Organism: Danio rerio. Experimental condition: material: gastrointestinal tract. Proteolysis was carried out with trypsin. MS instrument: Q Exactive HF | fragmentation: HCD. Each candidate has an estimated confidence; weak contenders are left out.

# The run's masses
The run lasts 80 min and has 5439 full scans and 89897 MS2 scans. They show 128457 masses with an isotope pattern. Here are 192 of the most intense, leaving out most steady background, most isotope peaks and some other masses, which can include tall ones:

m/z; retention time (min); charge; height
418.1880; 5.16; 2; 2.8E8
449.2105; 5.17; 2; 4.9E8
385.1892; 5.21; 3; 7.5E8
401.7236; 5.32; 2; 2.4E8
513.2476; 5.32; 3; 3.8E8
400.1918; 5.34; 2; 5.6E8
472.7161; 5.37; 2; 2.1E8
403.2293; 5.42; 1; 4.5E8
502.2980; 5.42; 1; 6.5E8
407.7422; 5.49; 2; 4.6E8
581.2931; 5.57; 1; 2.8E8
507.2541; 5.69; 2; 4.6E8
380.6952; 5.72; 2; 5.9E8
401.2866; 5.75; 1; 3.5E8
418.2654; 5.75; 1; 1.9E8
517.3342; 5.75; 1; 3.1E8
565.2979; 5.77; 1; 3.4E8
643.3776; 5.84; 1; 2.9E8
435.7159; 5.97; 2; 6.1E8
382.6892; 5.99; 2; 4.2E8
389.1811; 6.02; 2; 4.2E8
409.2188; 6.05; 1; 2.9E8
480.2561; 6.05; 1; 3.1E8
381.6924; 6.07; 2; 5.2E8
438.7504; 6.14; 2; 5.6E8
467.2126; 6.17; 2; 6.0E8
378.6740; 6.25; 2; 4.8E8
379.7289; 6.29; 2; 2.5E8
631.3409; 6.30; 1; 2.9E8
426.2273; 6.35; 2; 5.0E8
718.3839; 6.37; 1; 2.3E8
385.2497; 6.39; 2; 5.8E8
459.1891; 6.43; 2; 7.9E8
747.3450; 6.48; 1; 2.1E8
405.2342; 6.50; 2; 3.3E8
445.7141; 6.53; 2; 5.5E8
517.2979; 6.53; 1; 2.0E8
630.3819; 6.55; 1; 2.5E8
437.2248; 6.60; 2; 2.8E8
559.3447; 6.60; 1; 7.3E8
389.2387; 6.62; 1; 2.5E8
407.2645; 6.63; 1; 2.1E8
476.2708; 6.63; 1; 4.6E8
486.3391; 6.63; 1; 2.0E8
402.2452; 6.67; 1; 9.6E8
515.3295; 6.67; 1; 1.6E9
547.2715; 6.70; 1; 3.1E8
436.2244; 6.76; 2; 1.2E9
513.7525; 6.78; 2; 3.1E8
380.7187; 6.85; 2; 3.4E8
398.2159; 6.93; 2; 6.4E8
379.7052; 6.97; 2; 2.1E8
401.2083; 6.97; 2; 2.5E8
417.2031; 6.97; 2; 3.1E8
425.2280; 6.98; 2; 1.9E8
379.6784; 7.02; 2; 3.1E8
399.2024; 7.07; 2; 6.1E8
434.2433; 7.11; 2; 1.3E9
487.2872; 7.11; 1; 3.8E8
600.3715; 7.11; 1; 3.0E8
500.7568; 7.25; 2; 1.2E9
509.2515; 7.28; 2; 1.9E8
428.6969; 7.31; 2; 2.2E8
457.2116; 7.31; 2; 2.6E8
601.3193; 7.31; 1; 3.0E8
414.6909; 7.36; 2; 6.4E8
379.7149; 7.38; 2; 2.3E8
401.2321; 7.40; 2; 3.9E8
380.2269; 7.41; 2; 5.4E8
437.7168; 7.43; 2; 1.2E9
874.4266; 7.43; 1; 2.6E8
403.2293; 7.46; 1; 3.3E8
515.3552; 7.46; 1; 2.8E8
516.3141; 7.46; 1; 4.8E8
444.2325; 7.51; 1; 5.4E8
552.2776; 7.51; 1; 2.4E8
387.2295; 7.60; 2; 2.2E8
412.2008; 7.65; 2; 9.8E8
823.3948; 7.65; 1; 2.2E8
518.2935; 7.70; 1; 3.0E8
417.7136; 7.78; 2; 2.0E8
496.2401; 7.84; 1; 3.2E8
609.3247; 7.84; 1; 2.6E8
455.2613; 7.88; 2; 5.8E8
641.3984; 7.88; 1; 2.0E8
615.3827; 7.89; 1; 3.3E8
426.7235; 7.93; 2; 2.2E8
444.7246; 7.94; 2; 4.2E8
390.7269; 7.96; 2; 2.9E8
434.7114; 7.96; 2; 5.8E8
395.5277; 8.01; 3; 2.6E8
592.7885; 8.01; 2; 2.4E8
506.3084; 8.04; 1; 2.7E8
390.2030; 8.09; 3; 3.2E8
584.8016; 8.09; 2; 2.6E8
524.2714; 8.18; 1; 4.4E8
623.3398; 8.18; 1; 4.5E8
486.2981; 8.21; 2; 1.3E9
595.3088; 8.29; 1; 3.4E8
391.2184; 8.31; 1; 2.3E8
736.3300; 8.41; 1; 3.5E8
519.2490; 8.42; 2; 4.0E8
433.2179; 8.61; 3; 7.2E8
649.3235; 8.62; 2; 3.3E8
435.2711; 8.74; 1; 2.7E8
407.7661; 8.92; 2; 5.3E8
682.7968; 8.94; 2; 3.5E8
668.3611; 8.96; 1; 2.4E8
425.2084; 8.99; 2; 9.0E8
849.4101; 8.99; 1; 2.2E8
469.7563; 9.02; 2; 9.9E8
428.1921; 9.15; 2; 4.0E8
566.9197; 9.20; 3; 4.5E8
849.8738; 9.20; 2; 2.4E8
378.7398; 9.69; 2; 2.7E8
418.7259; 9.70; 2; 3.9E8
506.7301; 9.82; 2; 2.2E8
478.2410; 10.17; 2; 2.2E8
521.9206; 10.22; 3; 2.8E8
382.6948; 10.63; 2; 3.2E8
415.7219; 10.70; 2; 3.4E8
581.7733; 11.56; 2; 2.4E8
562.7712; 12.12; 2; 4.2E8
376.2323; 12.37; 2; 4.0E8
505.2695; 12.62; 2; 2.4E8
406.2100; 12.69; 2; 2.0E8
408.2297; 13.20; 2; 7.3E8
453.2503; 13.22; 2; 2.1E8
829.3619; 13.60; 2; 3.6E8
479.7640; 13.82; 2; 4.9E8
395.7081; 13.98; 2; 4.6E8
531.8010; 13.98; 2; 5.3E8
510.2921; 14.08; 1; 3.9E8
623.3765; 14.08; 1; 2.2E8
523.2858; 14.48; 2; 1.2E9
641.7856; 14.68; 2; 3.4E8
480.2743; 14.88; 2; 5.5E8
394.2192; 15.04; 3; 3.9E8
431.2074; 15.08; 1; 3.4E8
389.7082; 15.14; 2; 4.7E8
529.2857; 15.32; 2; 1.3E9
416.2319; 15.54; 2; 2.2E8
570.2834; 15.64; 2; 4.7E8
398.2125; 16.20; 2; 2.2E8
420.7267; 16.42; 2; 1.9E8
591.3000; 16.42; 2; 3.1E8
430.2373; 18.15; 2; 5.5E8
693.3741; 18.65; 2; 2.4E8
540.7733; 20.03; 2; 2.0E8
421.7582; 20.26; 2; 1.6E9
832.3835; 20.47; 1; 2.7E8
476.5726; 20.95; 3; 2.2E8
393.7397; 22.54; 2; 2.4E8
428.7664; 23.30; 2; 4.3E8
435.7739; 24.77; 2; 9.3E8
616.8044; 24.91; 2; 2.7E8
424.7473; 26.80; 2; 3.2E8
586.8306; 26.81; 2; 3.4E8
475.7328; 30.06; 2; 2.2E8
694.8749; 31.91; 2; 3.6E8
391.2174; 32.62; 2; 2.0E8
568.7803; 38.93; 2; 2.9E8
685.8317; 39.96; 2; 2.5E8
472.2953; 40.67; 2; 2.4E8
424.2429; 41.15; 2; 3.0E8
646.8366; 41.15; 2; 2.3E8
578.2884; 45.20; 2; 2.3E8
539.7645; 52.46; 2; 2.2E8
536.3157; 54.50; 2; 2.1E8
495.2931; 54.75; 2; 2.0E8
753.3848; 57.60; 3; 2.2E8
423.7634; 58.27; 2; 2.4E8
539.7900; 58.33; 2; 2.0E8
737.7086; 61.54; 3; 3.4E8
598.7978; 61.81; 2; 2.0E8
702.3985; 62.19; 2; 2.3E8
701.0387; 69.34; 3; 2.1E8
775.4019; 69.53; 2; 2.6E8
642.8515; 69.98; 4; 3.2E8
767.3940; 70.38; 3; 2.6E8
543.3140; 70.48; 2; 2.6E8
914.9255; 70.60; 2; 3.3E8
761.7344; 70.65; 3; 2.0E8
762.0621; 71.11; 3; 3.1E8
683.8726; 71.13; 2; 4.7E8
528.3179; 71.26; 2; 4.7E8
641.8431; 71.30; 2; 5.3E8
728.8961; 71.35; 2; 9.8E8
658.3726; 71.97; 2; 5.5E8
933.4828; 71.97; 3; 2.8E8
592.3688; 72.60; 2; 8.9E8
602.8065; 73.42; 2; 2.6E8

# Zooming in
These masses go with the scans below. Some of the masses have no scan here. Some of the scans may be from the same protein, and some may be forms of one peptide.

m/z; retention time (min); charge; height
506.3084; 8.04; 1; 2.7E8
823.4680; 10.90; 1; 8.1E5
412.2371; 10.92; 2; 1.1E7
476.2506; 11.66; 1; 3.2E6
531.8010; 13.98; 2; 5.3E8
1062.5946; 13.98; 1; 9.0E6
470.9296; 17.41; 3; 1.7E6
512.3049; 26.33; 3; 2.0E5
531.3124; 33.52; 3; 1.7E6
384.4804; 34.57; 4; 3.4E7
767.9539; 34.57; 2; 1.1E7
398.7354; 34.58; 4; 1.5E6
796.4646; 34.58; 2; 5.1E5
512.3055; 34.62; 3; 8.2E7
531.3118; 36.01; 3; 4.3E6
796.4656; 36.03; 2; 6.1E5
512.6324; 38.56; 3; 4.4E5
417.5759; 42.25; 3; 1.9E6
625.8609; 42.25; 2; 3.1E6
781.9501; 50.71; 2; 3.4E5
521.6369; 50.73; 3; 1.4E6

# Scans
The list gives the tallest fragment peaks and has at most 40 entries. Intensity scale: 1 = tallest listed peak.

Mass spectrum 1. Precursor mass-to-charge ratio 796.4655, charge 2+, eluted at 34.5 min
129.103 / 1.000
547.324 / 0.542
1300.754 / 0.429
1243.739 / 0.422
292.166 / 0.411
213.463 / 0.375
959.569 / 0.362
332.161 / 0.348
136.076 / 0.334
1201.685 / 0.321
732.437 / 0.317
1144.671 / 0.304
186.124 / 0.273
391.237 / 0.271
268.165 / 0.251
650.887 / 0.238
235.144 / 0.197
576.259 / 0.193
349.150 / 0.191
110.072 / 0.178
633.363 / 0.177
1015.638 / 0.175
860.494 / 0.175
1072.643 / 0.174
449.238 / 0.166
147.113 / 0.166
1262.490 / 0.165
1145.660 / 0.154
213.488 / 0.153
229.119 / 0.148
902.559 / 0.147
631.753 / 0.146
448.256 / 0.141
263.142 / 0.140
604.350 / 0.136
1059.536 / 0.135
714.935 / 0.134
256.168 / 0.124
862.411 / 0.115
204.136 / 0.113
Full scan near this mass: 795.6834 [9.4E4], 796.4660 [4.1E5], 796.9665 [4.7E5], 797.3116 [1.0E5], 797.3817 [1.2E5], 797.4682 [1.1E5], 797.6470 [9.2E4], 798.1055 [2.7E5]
Rank 1: YKVEIVQK[+57.0215]PFGVK - 0.70
Source protein: Sucrase-isomaltase, intestinal (si, A0AC58HWA7), if the peptide is right
Peak identities:
- 147.113: y1
- 547.324: y5
- 959.569: y8
- 1072.643: y9
- 1201.685: y10
- 1300.754: y11
- 650.887: y11++
- 714.935: y12++
- 292.166: b2
- 391.237: b3
- 633.363: b5
- 732.437: b6
- 860.494: b7
- 129.103: y1-H2O
- 229.119: int VE
- 136.076: Imm-Y

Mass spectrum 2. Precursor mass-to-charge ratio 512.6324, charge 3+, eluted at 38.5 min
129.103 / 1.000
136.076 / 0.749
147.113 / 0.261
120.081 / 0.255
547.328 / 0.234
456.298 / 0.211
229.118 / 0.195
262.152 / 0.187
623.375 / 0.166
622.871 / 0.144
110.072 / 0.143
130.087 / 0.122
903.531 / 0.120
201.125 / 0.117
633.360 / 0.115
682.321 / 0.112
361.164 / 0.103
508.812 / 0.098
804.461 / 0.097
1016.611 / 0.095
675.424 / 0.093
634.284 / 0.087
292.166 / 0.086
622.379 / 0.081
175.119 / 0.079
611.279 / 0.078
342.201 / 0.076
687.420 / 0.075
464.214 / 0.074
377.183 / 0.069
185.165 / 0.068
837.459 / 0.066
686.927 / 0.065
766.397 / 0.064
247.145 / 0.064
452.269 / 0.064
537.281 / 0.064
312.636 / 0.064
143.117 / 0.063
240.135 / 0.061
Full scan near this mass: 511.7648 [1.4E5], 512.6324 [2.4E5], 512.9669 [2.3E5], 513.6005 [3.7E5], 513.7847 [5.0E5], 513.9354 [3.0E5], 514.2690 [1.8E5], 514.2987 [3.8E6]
Rank 1: YKVEIVQ[+0.9840]KPFGVK - 0.99
Source protein: Sucrase-isomaltase, intestinal (si, A0AC58HWA7)
Peak identities:
- 147.113: y1
- 547.328: y5
- 675.424: y6
- 804.461: y7
- 903.531: y8
- 452.269: y8++
- 1016.611: y9
- 508.812: y9++
- 622.871: y11++
- 292.166: b2
- 633.360: b5
- 129.103: y1-H2O
- 130.087: y1-NH3
- 201.125: int VE-CO
- 229.118: int VE
- 342.201: int VEI
- 120.081: Imm-F
- 136.076: Imm-Y
- 623.375: y11++ isotope

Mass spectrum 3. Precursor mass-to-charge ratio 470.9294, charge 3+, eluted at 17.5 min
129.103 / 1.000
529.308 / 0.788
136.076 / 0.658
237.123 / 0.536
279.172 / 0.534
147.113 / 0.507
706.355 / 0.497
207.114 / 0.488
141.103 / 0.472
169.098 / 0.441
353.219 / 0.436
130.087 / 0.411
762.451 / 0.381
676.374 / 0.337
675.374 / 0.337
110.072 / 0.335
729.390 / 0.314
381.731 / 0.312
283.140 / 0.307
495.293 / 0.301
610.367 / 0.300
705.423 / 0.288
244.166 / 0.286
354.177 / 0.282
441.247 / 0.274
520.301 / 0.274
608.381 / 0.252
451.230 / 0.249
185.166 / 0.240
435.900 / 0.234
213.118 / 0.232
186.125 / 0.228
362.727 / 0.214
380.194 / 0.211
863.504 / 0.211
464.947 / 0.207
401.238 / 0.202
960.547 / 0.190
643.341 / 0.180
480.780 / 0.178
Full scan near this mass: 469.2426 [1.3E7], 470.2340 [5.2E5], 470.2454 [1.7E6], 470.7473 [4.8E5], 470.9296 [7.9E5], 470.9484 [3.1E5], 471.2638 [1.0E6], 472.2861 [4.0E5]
Rank 1: APANPPTGPLK[+57.0215]YK - 0.75
Source protein: Sucrase-isomaltase, intestinal (si, A0AC58HWA7), if the peptide is right
Peak identities:
- 147.113: y1
- 495.293: y3
- 608.381: y4
- 705.423: y5
- 353.219: y5++
- 762.451: y6
- 381.731: y6++
- 863.504: y7
- 960.547: y8
- 480.780: y8++
- 529.308: y9++
- 169.098: b2
- 354.177: b4
- 451.230: b5
- 706.355: b8
- 129.103: y1-H2O
- 130.087: y1-NH3
- 520.301: y9-H2O++
- 141.103: a2
- 283.140: int PAN
- 380.194: int PANP
- 136.076: Imm-Y

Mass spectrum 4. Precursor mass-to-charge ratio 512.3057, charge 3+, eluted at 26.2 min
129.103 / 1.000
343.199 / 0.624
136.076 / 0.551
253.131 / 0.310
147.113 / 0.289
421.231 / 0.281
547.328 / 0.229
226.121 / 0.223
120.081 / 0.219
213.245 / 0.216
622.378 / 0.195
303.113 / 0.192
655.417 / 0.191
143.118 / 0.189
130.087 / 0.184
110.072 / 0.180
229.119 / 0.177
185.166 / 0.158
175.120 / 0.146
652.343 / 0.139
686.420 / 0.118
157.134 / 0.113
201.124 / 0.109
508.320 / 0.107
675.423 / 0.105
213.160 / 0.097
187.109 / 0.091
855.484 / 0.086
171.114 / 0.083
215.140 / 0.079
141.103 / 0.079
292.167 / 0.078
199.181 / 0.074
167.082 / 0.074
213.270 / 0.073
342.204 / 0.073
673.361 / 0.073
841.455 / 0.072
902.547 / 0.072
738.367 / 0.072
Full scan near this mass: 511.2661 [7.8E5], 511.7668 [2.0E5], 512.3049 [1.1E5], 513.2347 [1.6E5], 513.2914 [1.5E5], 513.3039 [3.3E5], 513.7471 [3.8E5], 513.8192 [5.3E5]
Relative to scan 2, the neutral mass is about 0.98 Da lighter. The peaks in common include scan 2's b2, y1, y5 and y6. Moved by the same mass, divided by the ion's charge: scan 2's y8 to 902.547, y9++ to 508.320, y11++ to 622.378.
Rank 1: YKVEIVQKPFGVK - 0.99
Source protein: Sucrase-isomaltase, intestinal (si, A0AC58HWA7)
Peak identities:
- 147.113: y1
- 547.328: y5
- 675.423: y6
- 902.547: y8
- 508.320: y9++
- 622.378: y11++
- 686.420: y12++
- 292.167: b2
- 129.103: y1-H2O
- 130.087: y1-NH3
- 342.204: int VEI
- 120.081: Imm-F
- 136.076: Imm-Y

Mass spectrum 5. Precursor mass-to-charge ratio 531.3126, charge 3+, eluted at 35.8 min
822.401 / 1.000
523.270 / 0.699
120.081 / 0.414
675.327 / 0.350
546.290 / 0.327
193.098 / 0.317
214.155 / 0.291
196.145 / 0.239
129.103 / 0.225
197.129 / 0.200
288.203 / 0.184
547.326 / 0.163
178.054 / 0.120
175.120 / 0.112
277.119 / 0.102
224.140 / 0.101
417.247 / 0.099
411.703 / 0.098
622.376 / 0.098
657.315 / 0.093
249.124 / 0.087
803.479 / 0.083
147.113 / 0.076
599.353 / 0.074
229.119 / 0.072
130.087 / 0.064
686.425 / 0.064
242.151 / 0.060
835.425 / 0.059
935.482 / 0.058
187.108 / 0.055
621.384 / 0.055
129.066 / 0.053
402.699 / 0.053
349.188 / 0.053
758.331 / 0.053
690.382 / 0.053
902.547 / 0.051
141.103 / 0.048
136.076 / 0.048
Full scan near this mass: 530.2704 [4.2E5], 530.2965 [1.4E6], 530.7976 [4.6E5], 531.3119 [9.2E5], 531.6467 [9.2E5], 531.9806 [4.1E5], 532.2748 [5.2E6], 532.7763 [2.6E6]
Rank 1: [+57.0215]-YKVEIVQKPFGVK - 0.35 or YK[+57.0215]VEIVQKPFGVK - 0.30
The fragments leave the site open.
Source protein: Sucrase-isomaltase, intestinal (si, A0AC58HWA7), if the peptide is right
Peak identities under the best match:
- 147.113: y1
- 547.326: y5
- 803.479: y7
- 902.547: y8
- 622.376: y11++
- 686.425: y12++
- 349.188: b2
- 690.382: b5
- 129.103: y1-H2O
- 130.087: y1-NH3
- 193.098: a1
- 120.081: Imm-F
- 136.076: Imm-Y

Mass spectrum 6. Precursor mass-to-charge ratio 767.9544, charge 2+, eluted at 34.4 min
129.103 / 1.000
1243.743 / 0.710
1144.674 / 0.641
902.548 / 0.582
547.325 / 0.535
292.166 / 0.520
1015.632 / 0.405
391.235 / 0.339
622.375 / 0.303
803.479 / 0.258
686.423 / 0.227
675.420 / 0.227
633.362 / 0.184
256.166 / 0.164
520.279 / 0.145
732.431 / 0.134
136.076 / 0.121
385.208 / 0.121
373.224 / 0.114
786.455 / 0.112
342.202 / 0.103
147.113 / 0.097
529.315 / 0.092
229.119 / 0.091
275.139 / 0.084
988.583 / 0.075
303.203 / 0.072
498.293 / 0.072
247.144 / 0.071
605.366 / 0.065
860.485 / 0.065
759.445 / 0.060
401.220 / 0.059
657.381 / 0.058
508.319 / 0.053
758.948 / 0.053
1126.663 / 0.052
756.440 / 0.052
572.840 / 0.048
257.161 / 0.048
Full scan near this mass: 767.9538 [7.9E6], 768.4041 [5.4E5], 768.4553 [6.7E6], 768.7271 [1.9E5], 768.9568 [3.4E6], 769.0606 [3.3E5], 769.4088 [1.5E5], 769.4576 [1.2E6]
The same neutral mass as scan 4, in a different charge state, but 8 min later. Recurring here: that scan's b2, y1, y5, y6, y8, y9++, y11++ and y12++.
Rank 1: YKVEIVQKPFGVK - 0.99
Source protein: Sucrase-isomaltase, intestinal (si, A0AC58HWA7)
Peak identities:
- 147.113: y1
- 303.203: y3
- 547.325: y5
- 675.420: y6
- 803.479: y7
- 902.548: y8
- 1015.632: y9
- 508.319: y9++
- 1144.674: y10
- 572.840: y10++
- 1243.743: y11
- 622.375: y11++
- 686.423: y12++
- 292.166: b2
- 391.235: b3
- 520.279: b4
- 633.362: b5
- 732.431: b6
- 860.485: b7
- 988.583: b8
- 129.103: y1-H2O
- 786.455: y7-NH3
- 1126.663: y10-H2O
- 275.139: b2-NH3
- 373.224: b3-H2O
- 605.366: a5
- 758.948: prec-H2O++
- 759.445: prec-NH3++
- 229.119: int VE
- 257.161: int QK
- 342.202: int VEI
- 401.220: int PFGV
- 136.076: Imm-Y

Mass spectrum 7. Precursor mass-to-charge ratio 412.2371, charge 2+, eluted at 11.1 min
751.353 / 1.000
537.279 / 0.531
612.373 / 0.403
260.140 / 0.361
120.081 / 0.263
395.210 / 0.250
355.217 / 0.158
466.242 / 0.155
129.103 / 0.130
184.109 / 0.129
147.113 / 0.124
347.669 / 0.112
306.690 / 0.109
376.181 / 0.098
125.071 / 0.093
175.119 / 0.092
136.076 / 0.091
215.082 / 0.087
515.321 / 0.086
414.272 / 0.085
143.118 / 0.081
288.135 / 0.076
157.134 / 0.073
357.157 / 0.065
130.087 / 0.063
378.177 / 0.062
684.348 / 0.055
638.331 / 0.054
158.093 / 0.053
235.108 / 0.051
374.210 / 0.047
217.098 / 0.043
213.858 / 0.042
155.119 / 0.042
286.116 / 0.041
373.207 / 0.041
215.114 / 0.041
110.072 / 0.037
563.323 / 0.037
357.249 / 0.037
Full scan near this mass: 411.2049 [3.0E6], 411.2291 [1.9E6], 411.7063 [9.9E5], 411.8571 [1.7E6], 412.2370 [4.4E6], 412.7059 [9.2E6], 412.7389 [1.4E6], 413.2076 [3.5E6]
Rank 1: NPPTGPLK - 0.99
Source protein: Sucrase-isomaltase, intestinal (si, A0AC58HWA7)
Peak identities:
- 147.113: y1
- 357.249: y3
- 414.272: y4
- 515.321: y5
- 612.373: y6
- 306.690: y6++
- 355.217: y7++
- 129.103: y1-H2O
- 130.087: y1-NH3
- 184.109: a2
- 563.323: int PPTGPL

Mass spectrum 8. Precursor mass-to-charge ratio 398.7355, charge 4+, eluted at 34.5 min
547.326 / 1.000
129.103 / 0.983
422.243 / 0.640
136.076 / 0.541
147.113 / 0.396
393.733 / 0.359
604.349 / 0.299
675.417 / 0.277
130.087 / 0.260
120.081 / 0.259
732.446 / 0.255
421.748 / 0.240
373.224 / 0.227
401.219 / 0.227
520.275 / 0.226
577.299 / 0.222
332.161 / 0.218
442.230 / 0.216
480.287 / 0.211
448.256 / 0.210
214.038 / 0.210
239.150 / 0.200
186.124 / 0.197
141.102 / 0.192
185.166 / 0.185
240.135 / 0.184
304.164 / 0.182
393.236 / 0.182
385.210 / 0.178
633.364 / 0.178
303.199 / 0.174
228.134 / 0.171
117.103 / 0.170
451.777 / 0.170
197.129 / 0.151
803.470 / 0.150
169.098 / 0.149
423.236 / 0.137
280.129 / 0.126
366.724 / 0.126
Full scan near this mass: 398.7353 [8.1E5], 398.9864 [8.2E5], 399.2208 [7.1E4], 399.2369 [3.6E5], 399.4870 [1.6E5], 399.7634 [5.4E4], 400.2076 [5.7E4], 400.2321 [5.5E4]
Rank 1: YKVEIVQK[+57.0215]PFGVK - 0.35 or [+57.0215]-YKVEIVQKPFGVK - 0.20 or YK[+57.0215]VEIVQKPFGVK - 0.10
The fragments leave the site open.
Source protein: Sucrase-isomaltase, intestinal (si, A0AC58HWA7), if the peptide is right
Peak identities under the best match:
- 147.113: y1
- 303.199: y3
- 547.326: y5
- 732.446: y6
- 480.287: y8++
- 520.275: b4
- 633.364: b5
- 366.724: b6++
- 129.103: y1-H2O
- 130.087: y1-NH3
- 422.243: y7-NH3++
- 373.224: b3-H2O
- 421.748: b7-H2O++
- 228.134: int VQ
- 304.164: int FGV
- 401.219: int PFGV
- 120.081: Imm-F
- 136.076: Imm-Y

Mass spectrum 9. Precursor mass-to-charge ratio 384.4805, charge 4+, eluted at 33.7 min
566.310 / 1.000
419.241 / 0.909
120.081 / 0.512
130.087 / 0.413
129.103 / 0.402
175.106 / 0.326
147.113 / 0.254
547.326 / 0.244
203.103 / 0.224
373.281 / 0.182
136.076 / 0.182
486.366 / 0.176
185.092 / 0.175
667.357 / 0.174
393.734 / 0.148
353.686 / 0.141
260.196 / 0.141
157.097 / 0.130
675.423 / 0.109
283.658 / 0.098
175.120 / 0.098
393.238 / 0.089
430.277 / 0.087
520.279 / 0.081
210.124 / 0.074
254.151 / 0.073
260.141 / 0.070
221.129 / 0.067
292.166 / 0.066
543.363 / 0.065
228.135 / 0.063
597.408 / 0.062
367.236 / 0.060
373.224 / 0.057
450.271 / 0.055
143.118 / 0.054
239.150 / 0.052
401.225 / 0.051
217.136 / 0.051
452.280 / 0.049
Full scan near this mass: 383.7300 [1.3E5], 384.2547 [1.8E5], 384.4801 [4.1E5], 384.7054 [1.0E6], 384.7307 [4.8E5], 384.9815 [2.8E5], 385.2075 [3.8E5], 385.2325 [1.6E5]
Same neutral mass as scan 6, at another charge. The peaks in common include scan 6's b2, b4, y1, y5 and y6.
Rank 1: YKVEIVQKPFGVK - 0.99
Source protein: Sucrase-isomaltase, intestinal (si, A0AC58HWA7)
Peak identities:
- 147.113: y1
- 450.271: y4
- 547.326: y5
- 675.423: y6
- 292.166: b2
- 520.279: b4
- 129.103: y1-H2O
- 130.087: y1-NH3
- 393.734: y7-NH3++
- 373.224: b3-H2O
- 120.081: Imm-F
- 136.076: Imm-Y

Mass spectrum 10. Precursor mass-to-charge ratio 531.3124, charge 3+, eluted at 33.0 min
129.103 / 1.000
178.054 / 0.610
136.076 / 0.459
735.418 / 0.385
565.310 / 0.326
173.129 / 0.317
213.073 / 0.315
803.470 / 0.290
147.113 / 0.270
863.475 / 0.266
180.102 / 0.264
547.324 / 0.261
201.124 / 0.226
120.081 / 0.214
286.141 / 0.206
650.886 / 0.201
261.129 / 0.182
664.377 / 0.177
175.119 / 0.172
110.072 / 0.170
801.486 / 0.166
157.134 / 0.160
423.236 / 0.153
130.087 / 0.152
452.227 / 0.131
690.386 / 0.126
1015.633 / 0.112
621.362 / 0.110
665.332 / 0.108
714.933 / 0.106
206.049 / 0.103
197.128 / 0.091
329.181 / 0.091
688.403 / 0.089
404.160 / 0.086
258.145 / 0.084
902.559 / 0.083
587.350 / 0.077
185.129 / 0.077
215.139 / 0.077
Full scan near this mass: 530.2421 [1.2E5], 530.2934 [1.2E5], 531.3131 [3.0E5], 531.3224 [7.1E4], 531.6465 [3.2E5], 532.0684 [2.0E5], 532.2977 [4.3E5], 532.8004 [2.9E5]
Relative to scan 4, the neutral mass is about 57.02 Da heavier. The peaks in common include that scan's y1 and y5. Shifted by that mass, divided by the ion's charge: scan 4's y11++ to 650.886, y12++ to 714.933.
Rank 1: YKVE[+57.0215]IVQKPFGVK - 0.65 or YK[+57.0215]VEIVQKPFGVK - 0.05
The fragments leave the site open.
Source protein: Sucrase-isomaltase, intestinal (si, A0AC58HWA7), if the peptide is right
Peak identities under the best match:
- 147.113: y1
- 547.324: y5
- 803.470: y7
- 1015.633: y9
- 650.886: y11++
- 714.933: y12++
- 690.386: b5
- 129.103: y1-H2O
- 130.087: y1-NH3
- 120.081: Imm-F
- 136.076: Imm-Y

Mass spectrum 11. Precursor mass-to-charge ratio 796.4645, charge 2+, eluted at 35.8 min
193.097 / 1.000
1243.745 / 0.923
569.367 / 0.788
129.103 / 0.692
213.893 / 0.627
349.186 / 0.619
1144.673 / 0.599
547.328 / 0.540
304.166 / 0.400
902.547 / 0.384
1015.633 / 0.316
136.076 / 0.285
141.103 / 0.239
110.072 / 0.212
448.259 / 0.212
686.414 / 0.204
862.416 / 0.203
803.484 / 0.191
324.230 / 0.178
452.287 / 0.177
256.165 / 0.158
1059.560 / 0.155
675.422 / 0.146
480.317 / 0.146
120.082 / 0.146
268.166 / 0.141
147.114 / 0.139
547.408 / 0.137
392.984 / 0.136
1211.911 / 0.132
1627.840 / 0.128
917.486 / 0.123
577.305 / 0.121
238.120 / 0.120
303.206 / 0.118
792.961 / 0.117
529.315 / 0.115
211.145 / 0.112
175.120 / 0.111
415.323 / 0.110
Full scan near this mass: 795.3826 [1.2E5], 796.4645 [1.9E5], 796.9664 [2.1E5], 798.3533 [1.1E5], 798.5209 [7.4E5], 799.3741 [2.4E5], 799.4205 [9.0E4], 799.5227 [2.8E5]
Compared with scan 4, this peptide measures about 57.02 Da heavier. Shared peaks include that scan's y1, y5, y6, y8 and y12++. Shifted by that mass: that scan's b2 to 349.186.
Rank 1: [+57.0215]-YKVEIVQKPFGVK - 0.80 or YK[+57.0215]VEIVQKPFGVK - 0.10
The fragments leave the site open.
Source protein: Sucrase-isomaltase, intestinal (si, A0AC58HWA7)
Peak identities under the best match:
- 147.114: y1
- 303.206: y3
- 547.328: y5
- 675.422: y6
- 803.484: y7
- 902.547: y8
- 1015.633: y9
- 1144.673: y10
- 1243.745: y11
- 686.414: y12++
- 349.186: b2
- 448.259: b3
- 577.305: b4
- 129.103: y1-H2O
- 193.097: a1
- 304.166: int FGV
- 120.082: Imm-F
- 136.076: Imm-Y

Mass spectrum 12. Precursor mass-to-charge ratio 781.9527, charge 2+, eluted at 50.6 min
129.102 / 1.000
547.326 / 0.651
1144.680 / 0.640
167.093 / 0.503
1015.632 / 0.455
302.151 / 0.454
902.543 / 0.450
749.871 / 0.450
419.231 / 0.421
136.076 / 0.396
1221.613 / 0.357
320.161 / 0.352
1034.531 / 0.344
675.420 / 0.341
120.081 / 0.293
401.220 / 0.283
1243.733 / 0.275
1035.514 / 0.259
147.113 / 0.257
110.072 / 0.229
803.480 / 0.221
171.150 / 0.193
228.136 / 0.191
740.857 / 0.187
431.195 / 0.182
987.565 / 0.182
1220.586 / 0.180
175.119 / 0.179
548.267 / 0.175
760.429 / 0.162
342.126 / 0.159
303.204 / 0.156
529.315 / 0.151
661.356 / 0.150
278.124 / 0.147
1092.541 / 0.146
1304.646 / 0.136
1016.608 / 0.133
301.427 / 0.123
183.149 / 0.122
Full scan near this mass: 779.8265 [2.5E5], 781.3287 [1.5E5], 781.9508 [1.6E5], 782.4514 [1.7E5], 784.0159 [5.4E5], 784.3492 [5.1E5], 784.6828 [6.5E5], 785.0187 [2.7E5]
Against scan 4, the neutral mass is about 28.00 Da heavier. The peaks in common include that scan's y1, y5, y6 and y8. Moved by the same mass: that scan's b2 to 320.161.
Rank 1: [+27.9949]-YKVEIVQKPFGVK - 0.85
Source protein: Sucrase-isomaltase, intestinal (si, A0AC58HWA7)
Peak identities:
- 147.113: y1
- 303.204: y3
- 547.326: y5
- 675.420: y6
- 803.480: y7
- 902.543: y8
- 1015.632: y9
- 1144.680: y10
- 1243.733: y11
- 320.161: b2
- 419.231: b3
- 548.267: b4
- 661.356: b5
- 760.429: b6
- 129.102: y1-H2O
- 302.151: b2-H2O
- 401.220: b3-H2O
- 228.136: int VQ
- 120.081: Imm-F
- 136.076: Imm-Y

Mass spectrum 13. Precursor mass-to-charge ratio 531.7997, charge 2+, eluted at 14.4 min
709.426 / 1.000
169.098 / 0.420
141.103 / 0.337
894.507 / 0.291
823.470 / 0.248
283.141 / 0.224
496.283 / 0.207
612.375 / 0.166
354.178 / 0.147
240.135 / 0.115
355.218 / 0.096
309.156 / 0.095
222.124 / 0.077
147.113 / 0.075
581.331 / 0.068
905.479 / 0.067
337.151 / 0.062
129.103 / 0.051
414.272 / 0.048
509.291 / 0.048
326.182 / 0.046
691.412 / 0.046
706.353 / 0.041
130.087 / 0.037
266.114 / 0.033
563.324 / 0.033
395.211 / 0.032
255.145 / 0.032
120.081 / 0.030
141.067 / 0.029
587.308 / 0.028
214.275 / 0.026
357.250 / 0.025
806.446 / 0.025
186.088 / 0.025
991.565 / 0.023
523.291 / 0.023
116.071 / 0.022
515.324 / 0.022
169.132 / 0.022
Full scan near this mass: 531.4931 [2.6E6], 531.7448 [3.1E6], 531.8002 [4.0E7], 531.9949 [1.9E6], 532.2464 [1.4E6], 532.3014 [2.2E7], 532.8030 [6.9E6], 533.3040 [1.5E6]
Compared with scan 7, the neutral mass is about 239.13 Da heavier. The peaks in common include scan 7's y1, y3, y4, y5, y6 and y7++.
Rank 1: APANPPTGPLK - 0.99
Source protein: Sucrase-isomaltase, intestinal (si, A0AC58HWA7)
Peak identities:
- 147.113: y1
- 357.250: y3
- 414.272: y4
- 515.324: y5
- 612.375: y6
- 709.426: y7
- 355.218: y7++
- 823.470: y8
- 894.507: y9
- 991.565: y10
- 496.283: y10++
- 169.098: b2
- 240.135: b3
- 354.178: b4
- 706.353: b8
- 129.103: y1-H2O
- 130.087: y1-NH3
- 691.412: y7-H2O
- 806.446: y8-NH3
- 222.124: b3-H2O
- 337.151: b4-NH3
- 141.103: a2
- 326.182: a4
- 523.291: prec-NH3++
- 186.088: int AN
- 283.141: int PAN
- 309.156: int NPP
- 563.324: int PPTGPL

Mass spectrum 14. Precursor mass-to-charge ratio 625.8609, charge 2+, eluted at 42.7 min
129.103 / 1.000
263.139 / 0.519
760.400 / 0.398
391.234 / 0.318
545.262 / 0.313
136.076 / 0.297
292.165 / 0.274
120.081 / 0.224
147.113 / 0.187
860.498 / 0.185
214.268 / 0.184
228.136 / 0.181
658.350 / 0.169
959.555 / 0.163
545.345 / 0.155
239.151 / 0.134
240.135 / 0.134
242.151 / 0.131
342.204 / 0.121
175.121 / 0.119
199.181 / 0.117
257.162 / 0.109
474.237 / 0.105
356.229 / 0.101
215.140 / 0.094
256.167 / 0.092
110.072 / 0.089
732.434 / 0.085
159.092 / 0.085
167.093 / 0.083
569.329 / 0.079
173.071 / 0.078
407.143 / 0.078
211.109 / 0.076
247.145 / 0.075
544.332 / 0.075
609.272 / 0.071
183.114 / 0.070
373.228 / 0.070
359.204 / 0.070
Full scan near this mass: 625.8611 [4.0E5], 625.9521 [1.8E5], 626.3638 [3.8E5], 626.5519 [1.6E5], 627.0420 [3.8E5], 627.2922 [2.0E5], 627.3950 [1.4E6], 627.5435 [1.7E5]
Compared with scan 6, this peptide measures about 284.19 Da lighter. Recurring here: scan 6's b2, b3 and b6. Shifted by that mass, divided by the ion's charge: scan 6's y5 to 263.139 (y2 here), y11 to 959.555 (y8 here), y12++ to 544.332 (y9++ here).
Rank 1: YKVEIVQKPF - 0.99
Source protein: Sucrase-isomaltase, intestinal (si, A0AC58HWA7)
Peak identities:
- 263.139: y2
- 959.555: y8
- 544.332: y9++
- 292.165: b2
- 391.234: b3
- 732.434: b6
- 373.228: b3-H2O
- 342.204: int VEI
- 356.229: int VQK
- 120.081: Imm-F
- 136.076: Imm-Y

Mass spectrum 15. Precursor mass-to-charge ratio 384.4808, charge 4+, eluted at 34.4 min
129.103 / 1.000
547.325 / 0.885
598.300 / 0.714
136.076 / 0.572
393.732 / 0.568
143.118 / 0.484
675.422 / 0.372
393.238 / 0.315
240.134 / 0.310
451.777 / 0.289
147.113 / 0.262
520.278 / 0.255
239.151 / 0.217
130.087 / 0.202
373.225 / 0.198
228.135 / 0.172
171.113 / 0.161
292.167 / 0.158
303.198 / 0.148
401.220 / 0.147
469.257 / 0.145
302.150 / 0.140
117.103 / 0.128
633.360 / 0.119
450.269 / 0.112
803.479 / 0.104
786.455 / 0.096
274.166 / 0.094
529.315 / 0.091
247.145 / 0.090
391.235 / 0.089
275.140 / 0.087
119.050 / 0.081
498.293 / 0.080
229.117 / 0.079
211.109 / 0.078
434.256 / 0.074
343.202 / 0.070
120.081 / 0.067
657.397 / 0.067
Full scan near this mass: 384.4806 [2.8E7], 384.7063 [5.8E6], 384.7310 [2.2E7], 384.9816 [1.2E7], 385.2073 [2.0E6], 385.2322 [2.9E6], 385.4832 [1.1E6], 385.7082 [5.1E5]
Same neutral mass as scan 6, at another charge and at about the same time. Recurring here: that scan's b2, b3, b4, b5, y1, y5, y6 and y7.
Rank 1: YKVEIVQKPFGVK - 0.99
Source protein: Sucrase-isomaltase, intestinal (si, A0AC58HWA7)
Peak identities:
- 147.113: y1
- 450.269: y4
- 547.325: y5
- 274.166: y5++
- 675.422: y6
- 803.479: y7
- 451.777: y8++
- 292.167: b2
- 391.235: b3
- 520.278: b4
- 633.360: b5
- 129.103: y1-H2O
- 130.087: y1-NH3
- 786.455: y7-NH3
- 393.732: y7-NH3++
- 275.140: b2-NH3
- 373.225: b3-H2O
- 211.109: int VE-H2O
- 228.135: int VQ
- 229.117: int VE
- 302.150: int PFG
- 401.220: int PFGV
- 120.081: Imm-F
- 136.076: Imm-Y

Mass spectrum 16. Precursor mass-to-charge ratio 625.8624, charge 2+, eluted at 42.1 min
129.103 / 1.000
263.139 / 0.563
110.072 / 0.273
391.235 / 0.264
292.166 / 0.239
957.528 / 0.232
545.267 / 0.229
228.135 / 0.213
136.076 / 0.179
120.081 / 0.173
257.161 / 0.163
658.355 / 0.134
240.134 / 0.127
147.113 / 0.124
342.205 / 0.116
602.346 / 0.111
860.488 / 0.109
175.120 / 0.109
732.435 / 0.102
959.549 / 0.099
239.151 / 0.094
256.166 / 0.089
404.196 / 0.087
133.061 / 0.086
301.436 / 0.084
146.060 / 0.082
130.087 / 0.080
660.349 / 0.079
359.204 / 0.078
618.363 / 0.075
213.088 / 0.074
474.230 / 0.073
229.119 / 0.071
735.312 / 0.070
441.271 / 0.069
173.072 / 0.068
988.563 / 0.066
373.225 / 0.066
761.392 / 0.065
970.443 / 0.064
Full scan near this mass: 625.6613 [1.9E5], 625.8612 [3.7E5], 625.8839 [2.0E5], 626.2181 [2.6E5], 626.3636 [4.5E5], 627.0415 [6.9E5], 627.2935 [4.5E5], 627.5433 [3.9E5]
Same precursor as scan 14. Recurring here: that scan's b2, b3, b6, y2 and y8.
Rank 1: YKVEIVQKPF - 0.99
Source protein: Sucrase-isomaltase, intestinal (si, A0AC58HWA7)
Peak identities:
- 263.139: y2
- 618.363: y5
- 959.549: y8
- 292.166: b2
- 391.235: b3
- 732.435: b6
- 860.488: b7
- 373.225: b3-H2O
- 342.205: int VEI
- 441.271: int VEIV
- 120.081: Imm-F
- 136.076: Imm-Y

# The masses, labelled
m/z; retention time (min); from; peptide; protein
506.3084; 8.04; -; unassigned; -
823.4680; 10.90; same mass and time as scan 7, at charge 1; NPPTGPLK; Sucrase-isomaltase, intestinal (A0AC58HWA7)
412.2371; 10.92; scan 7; NPPTGPLK; Sucrase-isomaltase, intestinal (A0AC58HWA7)
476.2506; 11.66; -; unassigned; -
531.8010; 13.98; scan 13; APANPPTGPLK; Sucrase-isomaltase, intestinal (A0AC58HWA7)
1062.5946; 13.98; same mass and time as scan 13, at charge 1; APANPPTGPLK; Sucrase-isomaltase, intestinal (A0AC58HWA7)
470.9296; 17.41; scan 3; APANPPTGPLK[+57.0215]YK (uncertain); Sucrase-isomaltase, intestinal (A0AC58HWA7), if the peptide is right
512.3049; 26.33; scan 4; YKVEIVQKPFGVK; Sucrase-isomaltase, intestinal (A0AC58HWA7)
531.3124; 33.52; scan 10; YKVE[+57.0215]IVQKPFGVK (uncertain); Sucrase-isomaltase, intestinal (A0AC58HWA7), if the peptide is right
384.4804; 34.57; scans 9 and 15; YKVEIVQKPFGVK; Sucrase-isomaltase, intestinal (A0AC58HWA7)
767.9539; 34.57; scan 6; YKVEIVQKPFGVK; Sucrase-isomaltase, intestinal (A0AC58HWA7)
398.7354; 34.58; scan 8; YKVEIVQK[+57.0215]PFGVK (only a guess); Sucrase-isomaltase, intestinal (A0AC58HWA7), if the peptide is right
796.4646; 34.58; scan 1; YKVEIVQK[+57.0215]PFGVK (uncertain); Sucrase-isomaltase, intestinal (A0AC58HWA7), if the peptide is right
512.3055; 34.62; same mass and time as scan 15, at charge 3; YKVEIVQKPFGVK; Sucrase-isomaltase, intestinal (A0AC58HWA7)
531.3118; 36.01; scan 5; [+57.0215]-YKVEIVQKPFGVK (only a guess); Sucrase-isomaltase, intestinal (A0AC58HWA7), if the peptide is right
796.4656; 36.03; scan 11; [+57.0215]-YKVEIVQKPFGVK (site uncertain); Sucrase-isomaltase, intestinal (A0AC58HWA7)
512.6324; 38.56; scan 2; YKVEIVQ[+0.9840]KPFGVK; Sucrase-isomaltase, intestinal (A0AC58HWA7)
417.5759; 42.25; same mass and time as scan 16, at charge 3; YKVEIVQKPF; Sucrase-isomaltase, intestinal (A0AC58HWA7)
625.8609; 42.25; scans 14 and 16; YKVEIVQKPF; Sucrase-isomaltase, intestinal (A0AC58HWA7)
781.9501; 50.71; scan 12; [+27.9949]-YKVEIVQKPFGVK; Sucrase-isomaltase, intestinal (A0AC58HWA7)
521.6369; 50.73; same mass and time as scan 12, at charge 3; [+27.9949]-YKVEIVQKPFGVK; Sucrase-isomaltase, intestinal (A0AC58HWA7)

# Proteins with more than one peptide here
- Scans 2, 4, 6, 7, 9, 11, 12, 13, 14, 15 and 16: 4 peptides of Sucrase-isomaltase, intestinal (si, A0AC58HWA7). These scans cover residues 167-190 of its 1809 residues. Scans 1, 3, 5, 8 and 10 may belong here too.